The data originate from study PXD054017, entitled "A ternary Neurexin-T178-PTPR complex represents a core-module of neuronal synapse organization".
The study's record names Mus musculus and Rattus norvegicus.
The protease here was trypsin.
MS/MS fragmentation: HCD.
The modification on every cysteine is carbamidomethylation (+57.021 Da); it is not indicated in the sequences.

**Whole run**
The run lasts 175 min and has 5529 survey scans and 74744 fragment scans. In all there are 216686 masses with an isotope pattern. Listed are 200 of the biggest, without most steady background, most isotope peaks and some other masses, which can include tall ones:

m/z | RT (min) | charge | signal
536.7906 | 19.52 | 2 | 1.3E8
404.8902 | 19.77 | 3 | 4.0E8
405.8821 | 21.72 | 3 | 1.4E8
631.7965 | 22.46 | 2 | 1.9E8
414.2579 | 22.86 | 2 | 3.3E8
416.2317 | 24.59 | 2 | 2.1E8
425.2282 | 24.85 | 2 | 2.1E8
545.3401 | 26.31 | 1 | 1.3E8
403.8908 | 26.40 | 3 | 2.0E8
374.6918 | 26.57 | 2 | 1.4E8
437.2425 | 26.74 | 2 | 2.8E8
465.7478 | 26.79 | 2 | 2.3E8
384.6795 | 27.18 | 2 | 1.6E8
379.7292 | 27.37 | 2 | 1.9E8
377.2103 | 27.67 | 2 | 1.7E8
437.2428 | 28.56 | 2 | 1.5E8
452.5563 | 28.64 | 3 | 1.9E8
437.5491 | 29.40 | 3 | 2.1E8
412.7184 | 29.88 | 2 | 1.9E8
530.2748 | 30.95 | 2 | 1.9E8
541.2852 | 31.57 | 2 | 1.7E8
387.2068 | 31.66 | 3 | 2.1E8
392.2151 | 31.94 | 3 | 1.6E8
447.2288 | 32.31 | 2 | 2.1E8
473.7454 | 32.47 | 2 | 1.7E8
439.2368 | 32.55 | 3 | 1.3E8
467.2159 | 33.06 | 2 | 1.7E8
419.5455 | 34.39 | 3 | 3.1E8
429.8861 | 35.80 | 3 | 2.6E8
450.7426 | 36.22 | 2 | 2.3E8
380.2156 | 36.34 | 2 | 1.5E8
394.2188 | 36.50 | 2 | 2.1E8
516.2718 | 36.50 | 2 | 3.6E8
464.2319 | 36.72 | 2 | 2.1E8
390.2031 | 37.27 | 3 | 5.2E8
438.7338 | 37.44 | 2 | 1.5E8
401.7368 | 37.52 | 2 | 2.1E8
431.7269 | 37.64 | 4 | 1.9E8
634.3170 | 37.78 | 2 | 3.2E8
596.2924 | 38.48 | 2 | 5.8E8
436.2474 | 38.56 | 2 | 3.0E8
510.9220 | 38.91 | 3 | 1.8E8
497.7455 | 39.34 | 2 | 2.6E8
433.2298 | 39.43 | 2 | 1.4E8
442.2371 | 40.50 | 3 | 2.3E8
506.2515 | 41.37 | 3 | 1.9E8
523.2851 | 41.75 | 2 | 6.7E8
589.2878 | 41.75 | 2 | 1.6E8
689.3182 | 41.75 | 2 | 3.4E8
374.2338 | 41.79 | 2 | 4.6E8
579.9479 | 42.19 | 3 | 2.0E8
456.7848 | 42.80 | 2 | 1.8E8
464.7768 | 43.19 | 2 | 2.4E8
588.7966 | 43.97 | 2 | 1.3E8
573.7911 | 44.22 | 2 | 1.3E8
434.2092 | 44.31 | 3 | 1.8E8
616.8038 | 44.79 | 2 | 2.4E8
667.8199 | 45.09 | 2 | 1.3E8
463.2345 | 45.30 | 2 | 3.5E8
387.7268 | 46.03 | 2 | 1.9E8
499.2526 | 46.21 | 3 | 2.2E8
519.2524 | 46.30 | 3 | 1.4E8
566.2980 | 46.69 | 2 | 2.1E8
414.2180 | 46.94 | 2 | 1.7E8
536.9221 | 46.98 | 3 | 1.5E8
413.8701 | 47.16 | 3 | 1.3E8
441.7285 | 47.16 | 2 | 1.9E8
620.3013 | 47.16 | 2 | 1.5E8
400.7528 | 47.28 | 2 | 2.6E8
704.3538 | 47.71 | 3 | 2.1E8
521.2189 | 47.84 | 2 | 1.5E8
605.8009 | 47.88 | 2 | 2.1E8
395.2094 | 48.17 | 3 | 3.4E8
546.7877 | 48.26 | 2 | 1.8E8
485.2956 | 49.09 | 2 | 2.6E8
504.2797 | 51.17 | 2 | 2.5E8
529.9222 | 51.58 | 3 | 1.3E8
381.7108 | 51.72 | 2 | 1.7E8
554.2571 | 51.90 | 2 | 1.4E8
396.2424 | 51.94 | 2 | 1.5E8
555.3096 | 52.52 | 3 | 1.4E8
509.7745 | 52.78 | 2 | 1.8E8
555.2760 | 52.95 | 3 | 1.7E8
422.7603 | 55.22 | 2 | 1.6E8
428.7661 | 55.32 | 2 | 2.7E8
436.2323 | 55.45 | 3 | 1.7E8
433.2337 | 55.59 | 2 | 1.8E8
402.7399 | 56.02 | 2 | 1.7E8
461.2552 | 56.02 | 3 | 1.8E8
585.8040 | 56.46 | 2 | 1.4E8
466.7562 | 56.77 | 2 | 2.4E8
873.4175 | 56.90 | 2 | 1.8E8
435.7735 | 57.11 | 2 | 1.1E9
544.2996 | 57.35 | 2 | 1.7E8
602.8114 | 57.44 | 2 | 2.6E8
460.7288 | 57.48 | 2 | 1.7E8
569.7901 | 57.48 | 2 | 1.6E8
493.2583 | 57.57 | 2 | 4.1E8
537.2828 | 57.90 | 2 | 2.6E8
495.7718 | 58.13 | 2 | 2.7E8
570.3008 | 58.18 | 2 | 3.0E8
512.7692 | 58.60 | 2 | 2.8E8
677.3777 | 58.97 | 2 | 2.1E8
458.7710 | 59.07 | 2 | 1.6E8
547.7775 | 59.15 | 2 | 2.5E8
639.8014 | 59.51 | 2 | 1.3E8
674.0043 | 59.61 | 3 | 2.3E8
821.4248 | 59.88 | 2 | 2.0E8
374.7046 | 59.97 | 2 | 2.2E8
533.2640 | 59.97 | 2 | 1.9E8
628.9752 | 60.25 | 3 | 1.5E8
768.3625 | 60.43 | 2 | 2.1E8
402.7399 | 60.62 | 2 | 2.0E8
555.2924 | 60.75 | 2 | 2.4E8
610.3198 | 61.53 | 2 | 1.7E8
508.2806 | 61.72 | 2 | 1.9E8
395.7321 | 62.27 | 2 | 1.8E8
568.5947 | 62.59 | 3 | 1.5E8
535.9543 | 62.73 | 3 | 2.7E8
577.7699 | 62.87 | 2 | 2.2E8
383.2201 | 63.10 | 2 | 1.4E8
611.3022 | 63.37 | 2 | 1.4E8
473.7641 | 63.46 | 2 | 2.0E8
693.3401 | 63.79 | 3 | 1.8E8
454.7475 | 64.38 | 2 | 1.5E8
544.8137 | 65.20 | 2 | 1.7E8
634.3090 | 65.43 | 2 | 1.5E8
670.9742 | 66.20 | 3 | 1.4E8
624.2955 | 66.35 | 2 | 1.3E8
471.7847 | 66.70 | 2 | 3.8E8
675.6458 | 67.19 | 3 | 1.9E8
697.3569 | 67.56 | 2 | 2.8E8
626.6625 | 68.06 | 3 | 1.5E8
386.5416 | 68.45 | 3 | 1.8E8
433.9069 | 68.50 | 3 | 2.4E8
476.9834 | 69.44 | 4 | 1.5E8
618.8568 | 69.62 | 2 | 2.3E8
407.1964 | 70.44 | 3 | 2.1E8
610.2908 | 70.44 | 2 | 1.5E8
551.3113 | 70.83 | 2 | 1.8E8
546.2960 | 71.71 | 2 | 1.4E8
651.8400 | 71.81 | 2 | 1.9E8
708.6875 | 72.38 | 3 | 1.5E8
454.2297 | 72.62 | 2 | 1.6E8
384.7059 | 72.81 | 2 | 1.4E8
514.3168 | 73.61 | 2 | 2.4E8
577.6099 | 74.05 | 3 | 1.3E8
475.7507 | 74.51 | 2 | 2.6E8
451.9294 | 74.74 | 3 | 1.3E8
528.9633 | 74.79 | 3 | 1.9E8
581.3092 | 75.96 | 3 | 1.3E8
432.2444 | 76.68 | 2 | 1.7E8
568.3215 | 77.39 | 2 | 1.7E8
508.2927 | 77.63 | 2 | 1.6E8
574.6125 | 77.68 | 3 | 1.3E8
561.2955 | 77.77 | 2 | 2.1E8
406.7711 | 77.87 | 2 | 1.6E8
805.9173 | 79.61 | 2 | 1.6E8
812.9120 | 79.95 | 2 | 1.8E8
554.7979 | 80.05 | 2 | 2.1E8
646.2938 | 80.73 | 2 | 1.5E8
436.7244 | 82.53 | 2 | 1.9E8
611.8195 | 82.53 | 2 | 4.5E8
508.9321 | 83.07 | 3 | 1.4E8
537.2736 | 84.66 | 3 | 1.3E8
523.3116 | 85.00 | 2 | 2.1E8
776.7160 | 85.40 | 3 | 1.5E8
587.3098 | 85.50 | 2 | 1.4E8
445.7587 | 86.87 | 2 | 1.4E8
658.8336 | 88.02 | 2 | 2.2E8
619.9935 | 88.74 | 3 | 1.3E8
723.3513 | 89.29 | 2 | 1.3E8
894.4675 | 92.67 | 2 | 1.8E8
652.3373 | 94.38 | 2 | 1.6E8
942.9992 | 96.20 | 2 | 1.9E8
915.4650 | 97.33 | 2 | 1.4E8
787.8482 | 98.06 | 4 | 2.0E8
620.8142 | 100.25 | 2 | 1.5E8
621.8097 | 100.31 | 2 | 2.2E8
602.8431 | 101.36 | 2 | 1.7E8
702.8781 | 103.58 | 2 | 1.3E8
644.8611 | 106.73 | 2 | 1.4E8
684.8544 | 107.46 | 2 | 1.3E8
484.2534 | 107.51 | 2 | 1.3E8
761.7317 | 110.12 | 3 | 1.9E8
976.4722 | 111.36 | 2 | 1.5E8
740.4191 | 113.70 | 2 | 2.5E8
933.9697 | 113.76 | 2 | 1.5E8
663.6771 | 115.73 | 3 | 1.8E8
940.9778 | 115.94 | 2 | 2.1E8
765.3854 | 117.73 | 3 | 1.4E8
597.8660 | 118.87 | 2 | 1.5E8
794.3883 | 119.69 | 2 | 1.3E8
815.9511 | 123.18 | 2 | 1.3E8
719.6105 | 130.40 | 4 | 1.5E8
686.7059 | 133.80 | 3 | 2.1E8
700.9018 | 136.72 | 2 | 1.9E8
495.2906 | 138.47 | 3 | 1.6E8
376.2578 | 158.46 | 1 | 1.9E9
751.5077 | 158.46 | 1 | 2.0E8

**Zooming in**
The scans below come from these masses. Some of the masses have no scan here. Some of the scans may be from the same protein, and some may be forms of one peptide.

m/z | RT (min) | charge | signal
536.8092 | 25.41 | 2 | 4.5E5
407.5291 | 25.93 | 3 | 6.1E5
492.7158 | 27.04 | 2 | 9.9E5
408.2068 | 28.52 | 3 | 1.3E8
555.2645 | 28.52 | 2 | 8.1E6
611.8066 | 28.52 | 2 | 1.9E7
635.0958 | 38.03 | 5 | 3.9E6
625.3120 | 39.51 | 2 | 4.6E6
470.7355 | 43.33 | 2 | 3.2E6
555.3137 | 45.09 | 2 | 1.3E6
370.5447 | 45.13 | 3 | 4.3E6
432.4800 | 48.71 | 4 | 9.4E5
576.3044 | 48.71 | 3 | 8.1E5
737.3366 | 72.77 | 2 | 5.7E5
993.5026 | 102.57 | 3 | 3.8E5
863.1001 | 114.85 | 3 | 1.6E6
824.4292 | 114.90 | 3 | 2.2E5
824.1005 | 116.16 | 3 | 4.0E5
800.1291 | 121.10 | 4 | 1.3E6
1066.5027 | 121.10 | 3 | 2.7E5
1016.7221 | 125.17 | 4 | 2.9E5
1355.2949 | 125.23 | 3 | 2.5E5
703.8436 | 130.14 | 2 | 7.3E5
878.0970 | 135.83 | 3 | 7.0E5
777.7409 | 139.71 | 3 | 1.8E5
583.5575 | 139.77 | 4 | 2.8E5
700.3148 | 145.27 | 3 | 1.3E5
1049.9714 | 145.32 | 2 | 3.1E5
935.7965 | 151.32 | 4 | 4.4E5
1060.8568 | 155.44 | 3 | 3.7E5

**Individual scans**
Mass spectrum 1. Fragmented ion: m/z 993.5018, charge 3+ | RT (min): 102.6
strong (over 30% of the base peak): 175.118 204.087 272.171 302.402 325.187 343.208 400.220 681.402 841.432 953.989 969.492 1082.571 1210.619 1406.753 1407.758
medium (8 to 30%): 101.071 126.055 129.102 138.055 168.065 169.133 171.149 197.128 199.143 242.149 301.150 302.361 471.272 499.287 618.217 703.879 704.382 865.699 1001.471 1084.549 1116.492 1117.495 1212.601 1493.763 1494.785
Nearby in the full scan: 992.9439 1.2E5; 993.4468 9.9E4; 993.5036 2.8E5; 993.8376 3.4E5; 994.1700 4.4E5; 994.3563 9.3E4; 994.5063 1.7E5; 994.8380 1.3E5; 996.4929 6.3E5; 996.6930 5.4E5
Assigned peaks:
175.118: y1
272.171: y2
343.208: y3
471.272: y4
681.402: y6
841.432: y7
969.492: y8
1082.571: y9
1210.619: y10
1406.753: y12
703.879: y12^2
199.143: b2
400.220: b4
499.287: b5
1001.471: b10
1116.492: b11
171.149: a2
169.133: internal-PV-CO
197.128: internal-PV
242.149: internal-LQ
301.150: internal-VSN
325.187: internal-PVQ
101.071: imm Q
704.382: y12^2 13C
1117.495: b11 13C
1407.758: y12 13C
Sequence: VVSNVCEGGVDLQQSPVQLQCPLQAPR (99%)
Protein: VPS10 domain-containing receptor SorCS2 (Sorcs2, Q9EPR5)

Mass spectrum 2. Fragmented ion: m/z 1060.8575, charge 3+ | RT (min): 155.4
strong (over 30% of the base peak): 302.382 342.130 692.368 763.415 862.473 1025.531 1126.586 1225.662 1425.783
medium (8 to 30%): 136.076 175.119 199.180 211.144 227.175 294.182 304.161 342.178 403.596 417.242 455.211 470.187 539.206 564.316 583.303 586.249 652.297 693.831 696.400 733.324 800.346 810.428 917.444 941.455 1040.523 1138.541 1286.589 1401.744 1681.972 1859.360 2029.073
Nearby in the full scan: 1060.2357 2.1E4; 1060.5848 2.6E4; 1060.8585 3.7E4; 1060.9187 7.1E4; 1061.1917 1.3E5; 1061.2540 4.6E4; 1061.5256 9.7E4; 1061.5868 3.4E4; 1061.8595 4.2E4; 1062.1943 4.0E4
Assigned peaks:
175.119: y1
304.161: y2
417.242: y3
564.316: y4
692.368: y5
763.415: y6
862.473: y7
1025.531: y8
1126.586: y9
1225.662: y10
1425.783: y12
227.175: b2
810.428: b7
941.455: b8
1040.523: b9
1286.589: b11
199.180: a2
342.130: internal-PED
455.211: internal-PEDI
470.187: internal-PDEQ
586.249: internal-PEDIM
136.076: imm Y
Sequence: LLEPEDIMVDMPDEQSIVTYVAQFLER (99%)
Protein: Calmin (Clmn, Q8C5W0)

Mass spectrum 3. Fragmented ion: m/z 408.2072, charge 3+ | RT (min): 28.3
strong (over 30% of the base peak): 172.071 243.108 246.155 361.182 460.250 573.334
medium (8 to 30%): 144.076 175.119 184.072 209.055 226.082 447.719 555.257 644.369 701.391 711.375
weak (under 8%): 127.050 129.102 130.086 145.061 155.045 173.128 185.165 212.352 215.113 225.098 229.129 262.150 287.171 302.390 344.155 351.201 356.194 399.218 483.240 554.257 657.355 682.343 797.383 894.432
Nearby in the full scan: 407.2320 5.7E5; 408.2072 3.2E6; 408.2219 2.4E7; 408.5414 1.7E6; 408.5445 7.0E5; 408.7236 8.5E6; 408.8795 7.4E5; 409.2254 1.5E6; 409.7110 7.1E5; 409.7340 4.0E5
Assigned peaks:
175.119: y1
262.150: y2
554.257: y4
682.343: y5
797.383: y6
894.432: y7
447.719: y7^2
483.240: y8^2
555.257: y10^2
173.128: a2
Sequence: ISGAPDKYESR (90%)
Protein: Myelin-associated glycoprotein (Mag, A6JA35, Rattus norvegicus)

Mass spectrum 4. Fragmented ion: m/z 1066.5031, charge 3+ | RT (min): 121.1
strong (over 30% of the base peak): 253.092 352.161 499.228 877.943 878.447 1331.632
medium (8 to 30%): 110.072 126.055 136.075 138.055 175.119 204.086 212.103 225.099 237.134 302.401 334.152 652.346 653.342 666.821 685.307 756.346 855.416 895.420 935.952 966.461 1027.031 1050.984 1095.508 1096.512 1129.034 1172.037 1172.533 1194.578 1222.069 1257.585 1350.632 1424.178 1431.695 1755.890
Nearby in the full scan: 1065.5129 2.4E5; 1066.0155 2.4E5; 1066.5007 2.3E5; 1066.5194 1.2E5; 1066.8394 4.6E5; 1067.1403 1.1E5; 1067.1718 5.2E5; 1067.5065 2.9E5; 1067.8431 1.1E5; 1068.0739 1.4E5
Assigned peaks:
175.119: y1
652.346: y6
895.420: y8
966.461: y9
1095.508: y10
1194.578: y11
1331.632: y12
877.943: y16^2
1172.037: y22^2
253.092: b2
352.161: b3
499.228: b4
685.307: b5
756.346: b6
855.416: b7
334.152: b3-H2O
225.099: a2
212.103: internal-PN
237.134: internal-HV
110.072: imm H
136.075: imm Y
653.342: y6 13C
878.447: y16^2 13C
1096.512: y10 13C
1172.533: y22^2 13C
Sequence: DHVFWAVSGVDDDPNLVHVEAQDLSGGYR (99%)
Protein: VPS10 domain-containing receptor SorCS2 (Sorcs2, Q9EPR5)

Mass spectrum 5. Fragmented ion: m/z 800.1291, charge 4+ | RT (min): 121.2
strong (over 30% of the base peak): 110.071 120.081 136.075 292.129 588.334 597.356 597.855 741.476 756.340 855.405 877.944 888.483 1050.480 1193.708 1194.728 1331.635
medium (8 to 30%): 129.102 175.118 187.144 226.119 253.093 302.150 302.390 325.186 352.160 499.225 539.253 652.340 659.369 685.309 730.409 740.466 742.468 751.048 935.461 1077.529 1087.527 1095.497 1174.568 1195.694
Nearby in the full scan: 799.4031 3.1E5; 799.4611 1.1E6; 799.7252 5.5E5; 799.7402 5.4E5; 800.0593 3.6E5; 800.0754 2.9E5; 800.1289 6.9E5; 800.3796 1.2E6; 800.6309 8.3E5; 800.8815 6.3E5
Same neutral mass as scan 4, in a different charge state and at about the same time. The peaks in common include scan 4's b5, b6, b7, y1, y6, y10, y12 and y16^2.
Assigned peaks:
175.118: y1
539.253: y5
652.340: y6
1095.497: y10
1331.635: y12
877.944: y16^2
935.461: y17^2
1050.480: y19^2
253.093: b2
352.160: b3
499.225: b4
685.309: b5
756.340: b6
855.405: b7
325.186: internal-PNL
110.071: imm H
120.081: imm F
136.075: imm Y
Sequence: DHVFWAVSGVDDDPNLVHVEAQDLSGGYR (99%)
Protein: VPS10 domain-containing receptor SorCS2 (Sorcs2, Q9EPR5)

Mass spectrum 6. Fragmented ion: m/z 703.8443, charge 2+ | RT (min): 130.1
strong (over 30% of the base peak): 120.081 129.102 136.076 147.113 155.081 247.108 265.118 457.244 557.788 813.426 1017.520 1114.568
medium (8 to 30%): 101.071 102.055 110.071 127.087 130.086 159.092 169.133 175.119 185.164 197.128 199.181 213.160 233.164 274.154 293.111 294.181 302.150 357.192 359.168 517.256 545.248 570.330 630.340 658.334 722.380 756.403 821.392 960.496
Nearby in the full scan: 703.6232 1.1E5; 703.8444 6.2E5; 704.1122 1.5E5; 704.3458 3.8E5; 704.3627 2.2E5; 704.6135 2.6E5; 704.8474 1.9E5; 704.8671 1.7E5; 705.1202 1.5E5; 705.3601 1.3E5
Assigned peaks:
147.113: y1
294.181: y2
457.244: y3
570.330: y4
756.403: y5
813.426: y6
960.496: y7
1017.520: y8
1114.568: y9
557.788: y9^2
293.111: b2
129.102: y1-H2O
130.086: y1-NH3
102.055: a1
265.118: a2
127.087: internal-PG-CO
155.081: internal-PG
302.150: internal-PGF
357.192: internal-GWI
359.168: internal-PGFG
545.248: internal-PGFGW
658.334: internal-PGFGWI
120.081: imm F
136.076: imm Y
159.092: imm W
Sequence: EYPGFGWIYFK (99%)
Protein: Isoform 2 of Transient receptor potential cation channel subfamily M member 3 (Trpm3, J9SQF3-2) (or a close relative)

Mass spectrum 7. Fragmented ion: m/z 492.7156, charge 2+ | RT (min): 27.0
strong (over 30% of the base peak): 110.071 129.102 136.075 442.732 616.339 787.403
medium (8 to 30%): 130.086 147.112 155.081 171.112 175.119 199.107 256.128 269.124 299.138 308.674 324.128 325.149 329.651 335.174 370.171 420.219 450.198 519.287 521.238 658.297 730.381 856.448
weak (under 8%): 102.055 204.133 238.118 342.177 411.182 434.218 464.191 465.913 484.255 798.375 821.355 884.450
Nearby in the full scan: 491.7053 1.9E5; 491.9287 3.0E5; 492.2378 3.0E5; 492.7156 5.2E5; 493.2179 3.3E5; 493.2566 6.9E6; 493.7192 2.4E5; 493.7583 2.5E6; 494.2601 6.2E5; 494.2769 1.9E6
Assigned peaks:
147.112: y1
204.133: y2
335.174: y3
450.198: y4
521.238: y5
658.297: y6
329.651: y6^2
821.355: y7
411.182: y7^2
464.191: b3
129.102: y1-H2O
130.086: y1-NH3
299.138: a2
324.128: internal-HAD
110.071: imm H
136.075: imm Y
Sequence: YYHADMGK (99%)
Protein: VPS10 domain-containing receptor SorCS2 (Sorcs2, Q9EPR5)
Another precursor seems to contribute: TPGNPVSSAR (2+, m/z 493.26): y1 175.119, b2 199.107, b3 256.128, b4 370.171, y4 420.219, y5 519.287, y6 616.339, y7 730.381, y8 787.403, y9 884.450

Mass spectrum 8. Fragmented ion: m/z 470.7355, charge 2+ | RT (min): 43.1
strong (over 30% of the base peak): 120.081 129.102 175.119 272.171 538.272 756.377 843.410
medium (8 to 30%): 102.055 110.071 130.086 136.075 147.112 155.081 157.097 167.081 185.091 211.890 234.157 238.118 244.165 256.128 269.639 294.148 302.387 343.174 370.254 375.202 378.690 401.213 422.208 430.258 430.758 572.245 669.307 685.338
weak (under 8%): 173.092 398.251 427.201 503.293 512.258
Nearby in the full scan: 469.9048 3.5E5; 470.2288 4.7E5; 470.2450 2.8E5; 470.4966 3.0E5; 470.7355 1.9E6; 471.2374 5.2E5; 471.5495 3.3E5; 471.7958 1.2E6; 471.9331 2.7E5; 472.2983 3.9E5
Assigned peaks:
175.119: y1
272.171: y2
756.377: y6
378.690: y6^2
185.091: b2
167.081: b2-H2O
157.097: a2
110.071: imm H
136.075: imm Y
Sequence: SPSHPYPR (80%); else PSLMFM[Oxidation]AK (10%)
Different peptides fit this precursor.
Protein: Structure-specific endonuclease subunit SLX4 (Slx4, Q6P1D7), if the peptide is right

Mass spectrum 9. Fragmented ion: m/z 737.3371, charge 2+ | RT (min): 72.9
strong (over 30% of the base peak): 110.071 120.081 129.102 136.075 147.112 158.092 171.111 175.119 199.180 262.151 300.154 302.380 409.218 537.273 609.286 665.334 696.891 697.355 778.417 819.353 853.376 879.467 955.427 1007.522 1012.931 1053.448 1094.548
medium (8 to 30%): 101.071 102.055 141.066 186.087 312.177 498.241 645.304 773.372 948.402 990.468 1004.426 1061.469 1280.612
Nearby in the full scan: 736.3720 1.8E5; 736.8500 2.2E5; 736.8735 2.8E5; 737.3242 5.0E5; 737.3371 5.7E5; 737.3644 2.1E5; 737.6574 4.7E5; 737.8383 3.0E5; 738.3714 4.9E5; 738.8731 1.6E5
Assigned peaks: nothing assigned
Sequence: not identified

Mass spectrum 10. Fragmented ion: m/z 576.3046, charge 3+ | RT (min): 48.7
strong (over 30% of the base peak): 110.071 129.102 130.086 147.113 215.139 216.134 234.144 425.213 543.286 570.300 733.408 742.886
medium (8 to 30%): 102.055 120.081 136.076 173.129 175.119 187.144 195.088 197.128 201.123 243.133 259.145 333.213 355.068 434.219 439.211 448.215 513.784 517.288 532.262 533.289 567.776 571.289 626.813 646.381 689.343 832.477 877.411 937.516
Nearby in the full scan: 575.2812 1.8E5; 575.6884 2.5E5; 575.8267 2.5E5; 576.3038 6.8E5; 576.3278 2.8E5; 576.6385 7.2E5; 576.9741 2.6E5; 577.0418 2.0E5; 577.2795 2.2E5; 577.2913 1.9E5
Assigned peaks:
147.113: y1
234.144: y2
333.213: y3
533.289: y5
646.381: y6
733.408: y7
832.477: y8
513.784: y10^2
571.289: y11^2
742.886: y14^2
243.133: b2
448.215: b8^2
129.102: y1-H2O
130.086: y1-NH3
216.134: y2-H2O
626.813: y12-NH3^2
877.411: b8-H2O
439.211: b8-H2O^2
532.262: b10-H2O^2
689.343: b13-NH3^2
102.055: a1
215.139: a2
570.300: parent-H2O^3
173.129: internal-LS-CO
195.088: internal-GH
201.123: internal-LS
110.071: imm H
Sequence: ELSKQDGHVSLAEVSK (99%)
Protein: Calmin (Clmn, Q8C5W0)

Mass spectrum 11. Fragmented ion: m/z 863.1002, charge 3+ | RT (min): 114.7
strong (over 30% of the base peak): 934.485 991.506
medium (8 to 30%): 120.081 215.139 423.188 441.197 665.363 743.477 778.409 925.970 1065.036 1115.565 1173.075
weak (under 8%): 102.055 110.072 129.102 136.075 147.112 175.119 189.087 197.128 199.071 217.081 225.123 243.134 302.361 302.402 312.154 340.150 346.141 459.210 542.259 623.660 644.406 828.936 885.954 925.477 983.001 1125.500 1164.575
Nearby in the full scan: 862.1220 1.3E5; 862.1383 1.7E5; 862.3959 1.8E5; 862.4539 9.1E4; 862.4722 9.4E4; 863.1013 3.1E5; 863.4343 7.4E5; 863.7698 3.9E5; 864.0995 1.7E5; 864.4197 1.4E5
Assigned peaks:
175.119: y1
644.406: y6
743.477: y7
665.363: y11^2
778.409: y13^2
828.936: y14^2
885.954: y15^2
934.485: y16^2
991.506: y17^2
1065.036: y18^2
1115.565: y19^2
1173.075: y20^2
243.134: b2
459.210: b4
925.477: y16-H2O^2
925.970: y16-NH3^2
983.001: y17-NH3^2
1164.575: y20-NH3^2
225.123: b2-H2O
340.150: b3-H2O
441.197: b4-H2O
102.055: a1
215.139: a2
189.087: internal-DT-CO
199.071: internal-DT-H2O
217.081: internal-DT
120.081: imm F
Sequence: ELDTFNPNTPEWREDVGLVVTR (99%)
Protein: VPS10 domain-containing receptor SorCS2 (Sorcs2, Q9EPR5)

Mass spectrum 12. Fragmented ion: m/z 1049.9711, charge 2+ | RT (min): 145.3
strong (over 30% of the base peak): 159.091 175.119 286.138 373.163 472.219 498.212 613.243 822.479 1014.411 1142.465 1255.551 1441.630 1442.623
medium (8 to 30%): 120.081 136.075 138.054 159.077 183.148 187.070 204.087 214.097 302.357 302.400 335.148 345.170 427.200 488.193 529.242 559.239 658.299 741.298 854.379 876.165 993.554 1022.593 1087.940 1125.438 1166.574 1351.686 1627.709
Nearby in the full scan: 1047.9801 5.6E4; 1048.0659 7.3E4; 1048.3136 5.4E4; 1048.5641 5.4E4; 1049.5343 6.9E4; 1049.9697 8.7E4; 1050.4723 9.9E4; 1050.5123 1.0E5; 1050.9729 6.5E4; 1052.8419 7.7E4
Assigned peaks:
175.119: y1
335.148: y2
498.212: y3
613.243: y4
741.298: y5
854.379: y6
1014.411: y7
1142.465: y8
1255.551: y9
1441.630: y10
1627.709: y11
187.070: b2
286.138: b3
472.219: b4
658.299: b5
1125.438: y8-NH3
159.077: a2
345.170: internal-WW-CO
373.163: internal-WW
559.239: internal-WWW
136.075: imm Y
159.091: imm W
1442.623: y10 13C
Sequence: DAVWWWLQCIQDYCR (99%)
Protein: Glycogen debranching enzyme (Agl, F8VPN4)

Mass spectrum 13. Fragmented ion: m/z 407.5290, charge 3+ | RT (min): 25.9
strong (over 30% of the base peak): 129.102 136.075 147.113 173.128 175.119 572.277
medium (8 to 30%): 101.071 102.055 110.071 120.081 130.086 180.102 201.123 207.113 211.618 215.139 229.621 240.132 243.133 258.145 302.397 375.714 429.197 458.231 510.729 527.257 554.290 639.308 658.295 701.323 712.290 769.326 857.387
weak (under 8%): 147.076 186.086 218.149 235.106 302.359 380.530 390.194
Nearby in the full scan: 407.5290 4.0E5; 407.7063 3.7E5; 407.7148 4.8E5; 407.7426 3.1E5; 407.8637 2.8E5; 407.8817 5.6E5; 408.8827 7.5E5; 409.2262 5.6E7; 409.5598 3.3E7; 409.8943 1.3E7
Assigned peaks:
147.113: y1
390.194: y3
527.257: y4
658.295: y5
857.387: y7
429.197: y7^2
510.729: y8^2
201.123: b2
129.102: y1-H2O
130.086: y1-NH3
258.145: y2-H2O
769.326: y6-NH3
173.128: a2
207.113: internal-YA-CO
235.106: internal-YA
101.071: imm Q
102.055: imm E
110.071: imm H
136.075: imm Y
Sequence: TVYAQMHNEK (99%)
Protein: VPS10 domain-containing receptor SorCS2 (Sorcs2, Q9EPR5)

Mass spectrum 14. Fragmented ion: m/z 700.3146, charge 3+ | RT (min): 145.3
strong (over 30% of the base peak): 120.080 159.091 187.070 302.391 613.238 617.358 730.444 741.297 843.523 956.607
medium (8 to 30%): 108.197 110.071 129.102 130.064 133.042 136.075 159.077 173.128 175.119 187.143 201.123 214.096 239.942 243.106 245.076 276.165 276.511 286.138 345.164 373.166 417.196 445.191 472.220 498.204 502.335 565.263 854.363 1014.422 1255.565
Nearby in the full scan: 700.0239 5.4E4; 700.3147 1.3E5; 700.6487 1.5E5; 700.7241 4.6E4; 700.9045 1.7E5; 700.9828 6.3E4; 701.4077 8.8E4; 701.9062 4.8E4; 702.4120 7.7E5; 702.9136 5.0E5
Same neutral mass as scan 12, at another charge and at about the same time. Shared peaks include that scan's b4, y1, y3, y4, y5, y6, y7 and y9.
Assigned peaks:
175.119: y1
498.204: y3
613.238: y4
741.297: y5
854.363: y6
1014.422: y7
1255.565: y9
187.070: b2
286.138: b3
472.220: b4
159.077: a2
133.042: imm C(cam)
136.075: imm Y
159.091: imm W
Sequence: DAVWWWLQCIQDYCR (99%)
Protein: Glycogen debranching enzyme (Agl, F8VPN4)
Another precursor seems to contribute: LSDEILIDILTR (2+, m/z 700.90): b2 201.123, y2 276.165, b4 445.191, y4 502.335, y5 617.358, y6 730.444, y7 843.523, y8 956.607

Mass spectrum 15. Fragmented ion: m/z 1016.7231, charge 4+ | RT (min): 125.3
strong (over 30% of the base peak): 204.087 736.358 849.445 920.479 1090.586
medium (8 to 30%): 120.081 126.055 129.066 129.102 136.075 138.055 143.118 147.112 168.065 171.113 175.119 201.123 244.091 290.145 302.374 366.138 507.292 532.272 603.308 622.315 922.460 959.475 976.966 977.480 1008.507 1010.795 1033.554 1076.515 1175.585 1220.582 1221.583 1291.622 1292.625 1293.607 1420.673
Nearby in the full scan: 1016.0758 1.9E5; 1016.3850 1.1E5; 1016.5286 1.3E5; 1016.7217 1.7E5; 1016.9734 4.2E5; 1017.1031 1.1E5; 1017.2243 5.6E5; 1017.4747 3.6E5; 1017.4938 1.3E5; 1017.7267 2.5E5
Assigned peaks:
147.112: y1
507.292: y4
622.315: y5
736.358: y6
849.445: y7
920.479: y8
1033.554: y9
1090.586: y10
171.113: b2
1076.515: b10
129.102: y1-H2O
143.118: a2
129.066: internal-AG
201.123: internal-LS
244.091: internal-DQ
120.081: imm F
136.075: imm Y
Sequence: GILGYTEDQVLSCDFNSNSHSSTFDAGAGIALNDNFVK (90%)
Protein: glyceraldehyde-3-phosphate dehydrogenase (phosphorylating) (A0ABK0L5J2, Rattus norvegicus)

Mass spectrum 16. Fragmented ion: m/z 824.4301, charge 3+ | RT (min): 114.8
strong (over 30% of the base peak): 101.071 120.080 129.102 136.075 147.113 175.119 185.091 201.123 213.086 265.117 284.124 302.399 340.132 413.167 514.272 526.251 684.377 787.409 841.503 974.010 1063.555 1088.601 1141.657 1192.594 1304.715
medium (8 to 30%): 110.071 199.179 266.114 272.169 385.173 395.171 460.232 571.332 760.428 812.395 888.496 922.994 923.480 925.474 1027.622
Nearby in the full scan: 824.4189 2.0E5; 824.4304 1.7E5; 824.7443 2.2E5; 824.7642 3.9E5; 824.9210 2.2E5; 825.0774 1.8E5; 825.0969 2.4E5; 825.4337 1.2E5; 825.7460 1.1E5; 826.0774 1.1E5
Assigned peaks:
147.113: y1
1141.657: y12
571.332: y12^2
1304.715: y13
922.994: y17^2
213.086: b2
284.124: b3
413.167: b4
526.251: b5
129.102: y1-H2O
201.123: y2-NH3
266.114: b3-H2O
185.091: a2
385.173: a4
265.117: internal-TY
136.075: imm Y
Sequence: DPAELTYYTLYN[Deamidated]GKPLLGTAAAK (70%)
Protein: RIKEN cDNA D430041D05 gene (D430041D05Rik, A0A2R8VKG2), if the peptide is right

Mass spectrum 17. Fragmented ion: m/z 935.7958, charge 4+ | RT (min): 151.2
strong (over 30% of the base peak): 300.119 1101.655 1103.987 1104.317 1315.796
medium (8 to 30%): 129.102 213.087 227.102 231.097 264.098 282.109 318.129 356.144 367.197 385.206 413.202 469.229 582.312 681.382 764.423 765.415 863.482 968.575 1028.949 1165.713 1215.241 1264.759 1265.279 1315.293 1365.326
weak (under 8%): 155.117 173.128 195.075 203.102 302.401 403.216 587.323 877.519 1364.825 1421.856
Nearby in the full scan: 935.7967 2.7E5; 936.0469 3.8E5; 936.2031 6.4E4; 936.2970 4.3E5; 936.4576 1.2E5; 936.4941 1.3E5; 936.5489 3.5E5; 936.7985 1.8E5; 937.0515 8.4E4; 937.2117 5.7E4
Assigned peaks:
1101.655: y20^2
1165.713: y21^2
1215.241: y22^2
1264.759: y23^2
1315.293: y24^2
1364.825: y25^2
1103.987: y30^3
231.097: b2
318.129: b3
213.087: b2-H2O
300.119: b3-H2O
413.202: b4-H2O
203.102: a2
356.144: internal-PEE
469.229: internal-IPEE
582.312: internal-PEELL
681.382: internal-PEELLV
1104.317: y30^3 13C
1265.279: y23^2 13C
1315.796: y24^2 13C
1365.326: y25^2 13C
Sequence: ETSIPEELLVTVVKPGLPTIADLYVLLPLPRPTR (90%)
Protein: VPS10 domain-containing receptor SorCS2 (Sorcs2, Q9EPR5)

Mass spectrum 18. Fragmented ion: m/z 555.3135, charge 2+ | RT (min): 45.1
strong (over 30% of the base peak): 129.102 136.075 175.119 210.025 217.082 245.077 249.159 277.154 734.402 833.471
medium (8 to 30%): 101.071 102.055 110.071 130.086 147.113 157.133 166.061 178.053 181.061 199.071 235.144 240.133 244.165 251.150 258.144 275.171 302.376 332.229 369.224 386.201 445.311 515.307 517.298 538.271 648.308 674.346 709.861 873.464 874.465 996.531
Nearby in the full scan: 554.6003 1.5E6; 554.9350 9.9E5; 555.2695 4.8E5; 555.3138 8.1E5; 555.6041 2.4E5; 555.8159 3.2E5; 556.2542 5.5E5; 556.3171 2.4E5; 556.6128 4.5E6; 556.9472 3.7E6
Assigned peaks:
147.113: y1
332.229: y3
445.311: y4
734.402: y7
833.471: y8
996.531: y9
277.154: b2
129.102: y1-H2O
130.086: y1-NH3
249.159: a2
136.075: imm Y
Sequence: LYVSSDLGKK (99%)
Protein: VPS10 domain-containing receptor SorCS2 (Sorcs2, Q9EPR5)

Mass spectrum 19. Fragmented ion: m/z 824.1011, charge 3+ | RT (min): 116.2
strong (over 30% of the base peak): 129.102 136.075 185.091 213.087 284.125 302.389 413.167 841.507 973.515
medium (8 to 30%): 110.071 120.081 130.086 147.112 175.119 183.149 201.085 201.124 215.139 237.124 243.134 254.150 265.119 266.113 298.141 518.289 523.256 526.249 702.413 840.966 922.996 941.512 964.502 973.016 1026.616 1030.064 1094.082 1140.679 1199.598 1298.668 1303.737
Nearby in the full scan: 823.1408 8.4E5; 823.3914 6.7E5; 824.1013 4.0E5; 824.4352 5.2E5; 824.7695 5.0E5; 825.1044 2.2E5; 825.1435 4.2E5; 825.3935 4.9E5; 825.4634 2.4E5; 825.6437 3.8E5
Assigned peaks:
147.112: y1
518.289: y6
841.507: y9
1026.616: y11
1140.679: y12
1303.737: y13
840.966: y16^2
973.016: y18^2
1094.082: y20^2
213.087: b2
284.125: b3
413.167: b4
526.249: b5
129.102: y1-H2O
130.086: y1-NH3
201.124: y2-NH3
964.502: y18-NH3^2
266.113: b3-H2O
185.091: a2
201.085: internal-AE
215.139: internal-LT
237.124: internal-TY-CO
243.134: internal-EL
265.119: internal-TY
298.141: internal-PAE
136.075: imm Y
973.515: y18^2 13C
Sequence: DPAELTYYTLYNGKPLLGTAAAK (99%)
Protein: RIKEN cDNA D430041D05 gene (D430041D05Rik, A0A2R8VKG2)

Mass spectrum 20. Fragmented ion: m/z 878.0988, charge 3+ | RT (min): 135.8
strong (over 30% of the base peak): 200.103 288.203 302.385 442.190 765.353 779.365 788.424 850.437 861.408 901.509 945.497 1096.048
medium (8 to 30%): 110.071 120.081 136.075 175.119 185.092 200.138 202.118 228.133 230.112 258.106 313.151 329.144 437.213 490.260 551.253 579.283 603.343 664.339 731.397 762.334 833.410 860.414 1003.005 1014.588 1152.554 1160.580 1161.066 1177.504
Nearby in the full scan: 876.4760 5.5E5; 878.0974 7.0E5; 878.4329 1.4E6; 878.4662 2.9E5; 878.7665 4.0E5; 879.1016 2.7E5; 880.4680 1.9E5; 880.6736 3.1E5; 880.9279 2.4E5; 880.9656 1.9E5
Assigned peaks:
175.119: y1
288.203: y2
202.118: y3^2
490.260: y4
603.343: y5
731.397: y6
788.424: y7
901.509: y8
1014.588: y9
945.497: y15^2
1003.005: y16^2
1096.048: y17^2
1160.580: y18^2
185.092: b2
313.151: b3
442.190: b4
200.103: internal-AQ
230.112: internal-QE-CO
258.106: internal-QE
329.144: internal-AQE
120.081: imm F
1161.066: y18^2 13C
Sequence: [Acetyl]-AAQEWDWFQREELIGQISDIR (99%)
Protein: Calmin (Clmn, Q8C5W0)

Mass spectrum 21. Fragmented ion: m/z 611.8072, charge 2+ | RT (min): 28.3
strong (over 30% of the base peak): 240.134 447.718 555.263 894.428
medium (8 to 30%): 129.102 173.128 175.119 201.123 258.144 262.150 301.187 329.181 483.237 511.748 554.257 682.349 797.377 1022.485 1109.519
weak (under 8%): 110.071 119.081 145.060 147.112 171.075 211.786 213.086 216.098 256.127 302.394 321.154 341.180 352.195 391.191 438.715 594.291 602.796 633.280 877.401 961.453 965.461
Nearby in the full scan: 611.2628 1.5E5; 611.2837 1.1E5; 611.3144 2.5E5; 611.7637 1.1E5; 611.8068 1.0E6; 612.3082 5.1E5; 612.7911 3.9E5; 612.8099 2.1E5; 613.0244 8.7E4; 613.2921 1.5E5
Same neutral mass as scan 3, in a different charge state and at about the same time. The peaks in common include scan 3's y2, y4, y5, y6, y7, y7^2, y8^2 and y10^2.
Assigned peaks:
175.119: y1
262.150: y2
391.191: y3
554.257: y4
682.349: y5
797.377: y6
894.428: y7
447.718: y7^2
965.461: y8
483.237: y8^2
1022.485: y9
511.748: y9^2
1109.519: y10
555.263: y10^2
201.123: b2
258.144: b3
329.181: b4
961.453: b9
877.401: y7-NH3
438.715: y7-H2O^2
240.134: b3-H2O
173.128: a2
301.187: a4
602.796: parent-H2O^2
145.060: internal-SG
213.086: internal-PD
216.098: internal-SGA
341.180: internal-PDK
633.280: internal-PDKYE
Sequence: ISGAPDKYESR (99%)
Protein: Myelin-associated glycoprotein (Mag, A6JA35, Rattus norvegicus)

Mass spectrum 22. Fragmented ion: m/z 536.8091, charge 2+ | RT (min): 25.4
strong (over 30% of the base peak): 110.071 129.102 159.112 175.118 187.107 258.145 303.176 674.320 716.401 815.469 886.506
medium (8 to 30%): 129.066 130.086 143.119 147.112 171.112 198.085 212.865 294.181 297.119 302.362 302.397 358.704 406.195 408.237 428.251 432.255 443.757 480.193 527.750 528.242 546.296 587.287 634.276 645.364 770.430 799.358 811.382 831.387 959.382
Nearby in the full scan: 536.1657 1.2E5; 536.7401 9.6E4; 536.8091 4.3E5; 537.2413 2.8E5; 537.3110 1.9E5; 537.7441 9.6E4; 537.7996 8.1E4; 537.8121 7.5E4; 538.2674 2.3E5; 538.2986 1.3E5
Assigned peaks:
175.118: y1
303.176: y2
546.296: y4
645.364: y5
716.401: y6
358.704: y6^2
815.469: y7
408.237: y7^2
886.506: y8
443.757: y8^2
187.107: b2
258.145: b3
428.251: b5
770.430: b8
159.112: a2
143.119: internal-VA-CO
171.112: internal-VA
Sequence: SVAVAVKDQR (99%)
Protein: Calmin (Clmn, Q8C5W0)

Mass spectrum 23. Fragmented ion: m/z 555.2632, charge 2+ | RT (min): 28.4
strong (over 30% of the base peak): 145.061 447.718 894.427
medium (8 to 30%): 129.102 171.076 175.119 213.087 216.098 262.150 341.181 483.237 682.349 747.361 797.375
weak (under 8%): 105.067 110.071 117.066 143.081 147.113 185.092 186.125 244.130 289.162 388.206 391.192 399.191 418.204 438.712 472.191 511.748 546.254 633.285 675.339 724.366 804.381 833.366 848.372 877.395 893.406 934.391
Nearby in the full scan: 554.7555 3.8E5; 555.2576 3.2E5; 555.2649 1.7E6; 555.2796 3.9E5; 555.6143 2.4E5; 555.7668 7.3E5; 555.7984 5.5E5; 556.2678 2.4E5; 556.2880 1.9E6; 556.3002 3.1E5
Relative to scan 3, the neutral mass is about 113.09 Da lighter. The two peak together, so the shorter may have broken off the longer in the ion source. Shared peaks include scan 3's y1, y2, y5, y6, y7, y7^2 and y8^2.
Assigned peaks:
175.119: y1
262.150: y2
391.192: y3
682.349: y5
797.375: y6
399.191: y6^2
894.427: y7
447.718: y7^2
483.237: y8^2
511.748: y9^2
145.061: b2
216.098: b3
848.372: b8
877.395: y7-NH3
438.712: y7-H2O^2
117.066: a2
546.254: parent-H2O^2
185.092: internal-PD-CO
213.087: internal-PD
244.130: internal-DK
341.181: internal-PDK
633.285: internal-PDKYE
Sequence: SGAPDKYESR (99%)
Protein: Myelin-associated glycoprotein (Mag, A6JA35, Rattus norvegicus)

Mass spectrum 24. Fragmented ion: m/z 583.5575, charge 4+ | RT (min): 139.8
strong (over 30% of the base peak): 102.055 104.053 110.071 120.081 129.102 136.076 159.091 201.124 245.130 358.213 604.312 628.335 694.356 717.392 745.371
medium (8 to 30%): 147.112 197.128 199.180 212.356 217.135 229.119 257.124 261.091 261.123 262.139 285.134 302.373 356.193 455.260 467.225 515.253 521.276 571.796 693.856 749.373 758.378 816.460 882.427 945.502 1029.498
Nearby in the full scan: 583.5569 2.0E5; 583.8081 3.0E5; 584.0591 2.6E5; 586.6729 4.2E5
Assigned peaks:
147.112: y1
262.139: y2
745.371: y6
882.427: y7
1029.498: y8
515.253: y8^2
571.796: y9^2
628.335: y10^2
693.856: y11^2
758.378: y12^2
261.123: b2
604.312: b5
717.392: b6
816.460: b7
945.502: b8
129.102: y1-H2O
749.373: y12-H2O^2
197.128: internal-PV
201.124: internal-VE-CO
217.135: internal-PF-CO
229.119: internal-VE
245.130: internal-PF
261.091: internal-EM
285.134: internal-FH
358.213: internal-PFL
102.055: imm E
104.053: imm M
110.071: imm H
120.081: imm F
136.076: imm Y
694.356: y11^2 13C
Sequence: YPVPFLVEMLLFHPKEEDK (99%)
Protein: VPS10 domain-containing receptor SorCS2 (Sorcs2, Q9EPR5)

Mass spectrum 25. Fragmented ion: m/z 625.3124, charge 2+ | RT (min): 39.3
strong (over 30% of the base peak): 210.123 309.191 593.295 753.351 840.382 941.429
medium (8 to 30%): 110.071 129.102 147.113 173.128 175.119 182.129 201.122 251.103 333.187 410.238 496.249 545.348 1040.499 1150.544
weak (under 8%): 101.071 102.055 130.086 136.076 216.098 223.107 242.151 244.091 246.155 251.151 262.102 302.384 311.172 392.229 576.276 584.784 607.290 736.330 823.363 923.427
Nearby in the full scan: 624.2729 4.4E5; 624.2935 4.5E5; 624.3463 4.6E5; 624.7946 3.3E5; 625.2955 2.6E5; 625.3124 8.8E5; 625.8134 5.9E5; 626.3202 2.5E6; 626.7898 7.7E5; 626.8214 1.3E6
Assigned peaks: nothing assigned
Sequence: not identified

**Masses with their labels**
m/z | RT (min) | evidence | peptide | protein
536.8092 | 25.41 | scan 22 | SVAVAVKDQR | Clmn
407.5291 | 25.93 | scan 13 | TVYAQMHNEK | Sorcs2
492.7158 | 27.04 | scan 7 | YYHADMGK | Sorcs2
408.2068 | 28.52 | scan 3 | ISGAPDKYESR | Mag
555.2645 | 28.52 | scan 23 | SGAPDKYESR | Mag
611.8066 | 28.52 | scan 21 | ISGAPDKYESR | Mag
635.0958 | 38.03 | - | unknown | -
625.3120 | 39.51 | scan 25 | unknown | -
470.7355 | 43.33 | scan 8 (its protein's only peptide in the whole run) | SPSHPYPR (uncertain) | Slx4, if the peptide is right (rests on one peptide)
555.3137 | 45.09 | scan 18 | LYVSSDLGKK | Sorcs2
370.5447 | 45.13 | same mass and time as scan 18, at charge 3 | LYVSSDLGKK | Sorcs2
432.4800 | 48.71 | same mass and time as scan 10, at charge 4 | ELSKQDGHVSLAEVSK | Clmn
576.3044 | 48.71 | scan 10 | ELSKQDGHVSLAEVSK | Clmn
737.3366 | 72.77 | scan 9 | unknown | -
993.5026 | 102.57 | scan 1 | VVSNVCEGGVDLQQSPVQLQCPLQAPR | Sorcs2
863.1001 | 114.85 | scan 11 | ELDTFNPNTPEWREDVGLVVTR | Sorcs2
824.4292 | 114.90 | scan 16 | DPAELTYYTLYN[Deamidated]GKPLLGTAAAK (uncertain) | RIKEN cDNA D430041D05 gene (A0A2R8VKG2), if the peptide is right
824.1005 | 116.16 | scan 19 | DPAELTYYTLYNGKPLLGTAAAK | RIKEN cDNA D430041D05 gene (A0A2R8VKG2)
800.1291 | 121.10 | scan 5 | DHVFWAVSGVDDDPNLVHVEAQDLSGGYR | Sorcs2
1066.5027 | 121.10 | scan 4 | DHVFWAVSGVDDDPNLVHVEAQDLSGGYR | Sorcs2
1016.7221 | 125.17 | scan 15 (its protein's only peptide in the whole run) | GILGYTEDQVLSCDFNSNSHSSTFDAGAGIALNDNFVK | glyceraldehyde-3-phosphate dehydrogenase (phosphorylating) (A0ABK0L5J2) (rests on one peptide)
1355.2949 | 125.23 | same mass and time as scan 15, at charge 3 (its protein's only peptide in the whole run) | GILGYTEDQVLSCDFNSNSHSSTFDAGAGIALNDNFVK | glyceraldehyde-3-phosphate dehydrogenase (phosphorylating) (A0ABK0L5J2) (rests on one peptide)
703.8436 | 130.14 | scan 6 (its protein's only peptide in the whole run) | EYPGFGWIYFK | Trpm3 (or a close relative) (rests on one peptide)
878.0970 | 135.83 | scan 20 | [Acetyl]-AAQEWDWFQREELIGQISDIR | Clmn
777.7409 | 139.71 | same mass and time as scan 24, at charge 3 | YPVPFLVEMLLFHPKEEDK | Sorcs2
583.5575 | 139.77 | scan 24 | YPVPFLVEMLLFHPKEEDK | Sorcs2
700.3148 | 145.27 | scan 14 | DAVWWWLQCIQDYCR | Agl
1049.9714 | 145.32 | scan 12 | DAVWWWLQCIQDYCR | Agl
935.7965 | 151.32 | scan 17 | ETSIPEELLVTVVKPGLPTIADLYVLLPLPRPTR | Sorcs2
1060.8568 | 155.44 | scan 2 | LLEPEDIMVDMPDEQSIVTYVAQFLER | Clmn

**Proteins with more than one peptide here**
- Scans 1, 4, 5, 7, 11, 13, 17, 18 and 24: 8 peptides of VPS10 domain-containing receptor SorCS2 (Sorcs2, Q9EPR5). These scans cover residues 168-175, 244-262, 272-281, 292-320, 755-781, 969-990, 995-1028 and 1110-1119 of its 1159 residues.
- Scans 2, 10, 20 and 22: 4 peptides of Calmin (Clmn, Q8C5W0). These scans cover residues 2-22, 178-187, 263-289 and 459-474 of its 1052 residues.
- Scans 3, 21 and 23: 2 peptides of Myelin-associated glycoprotein (Mag, A6JA35, Rattus norvegicus). These scans cover residues 564-574 of its 582 residues.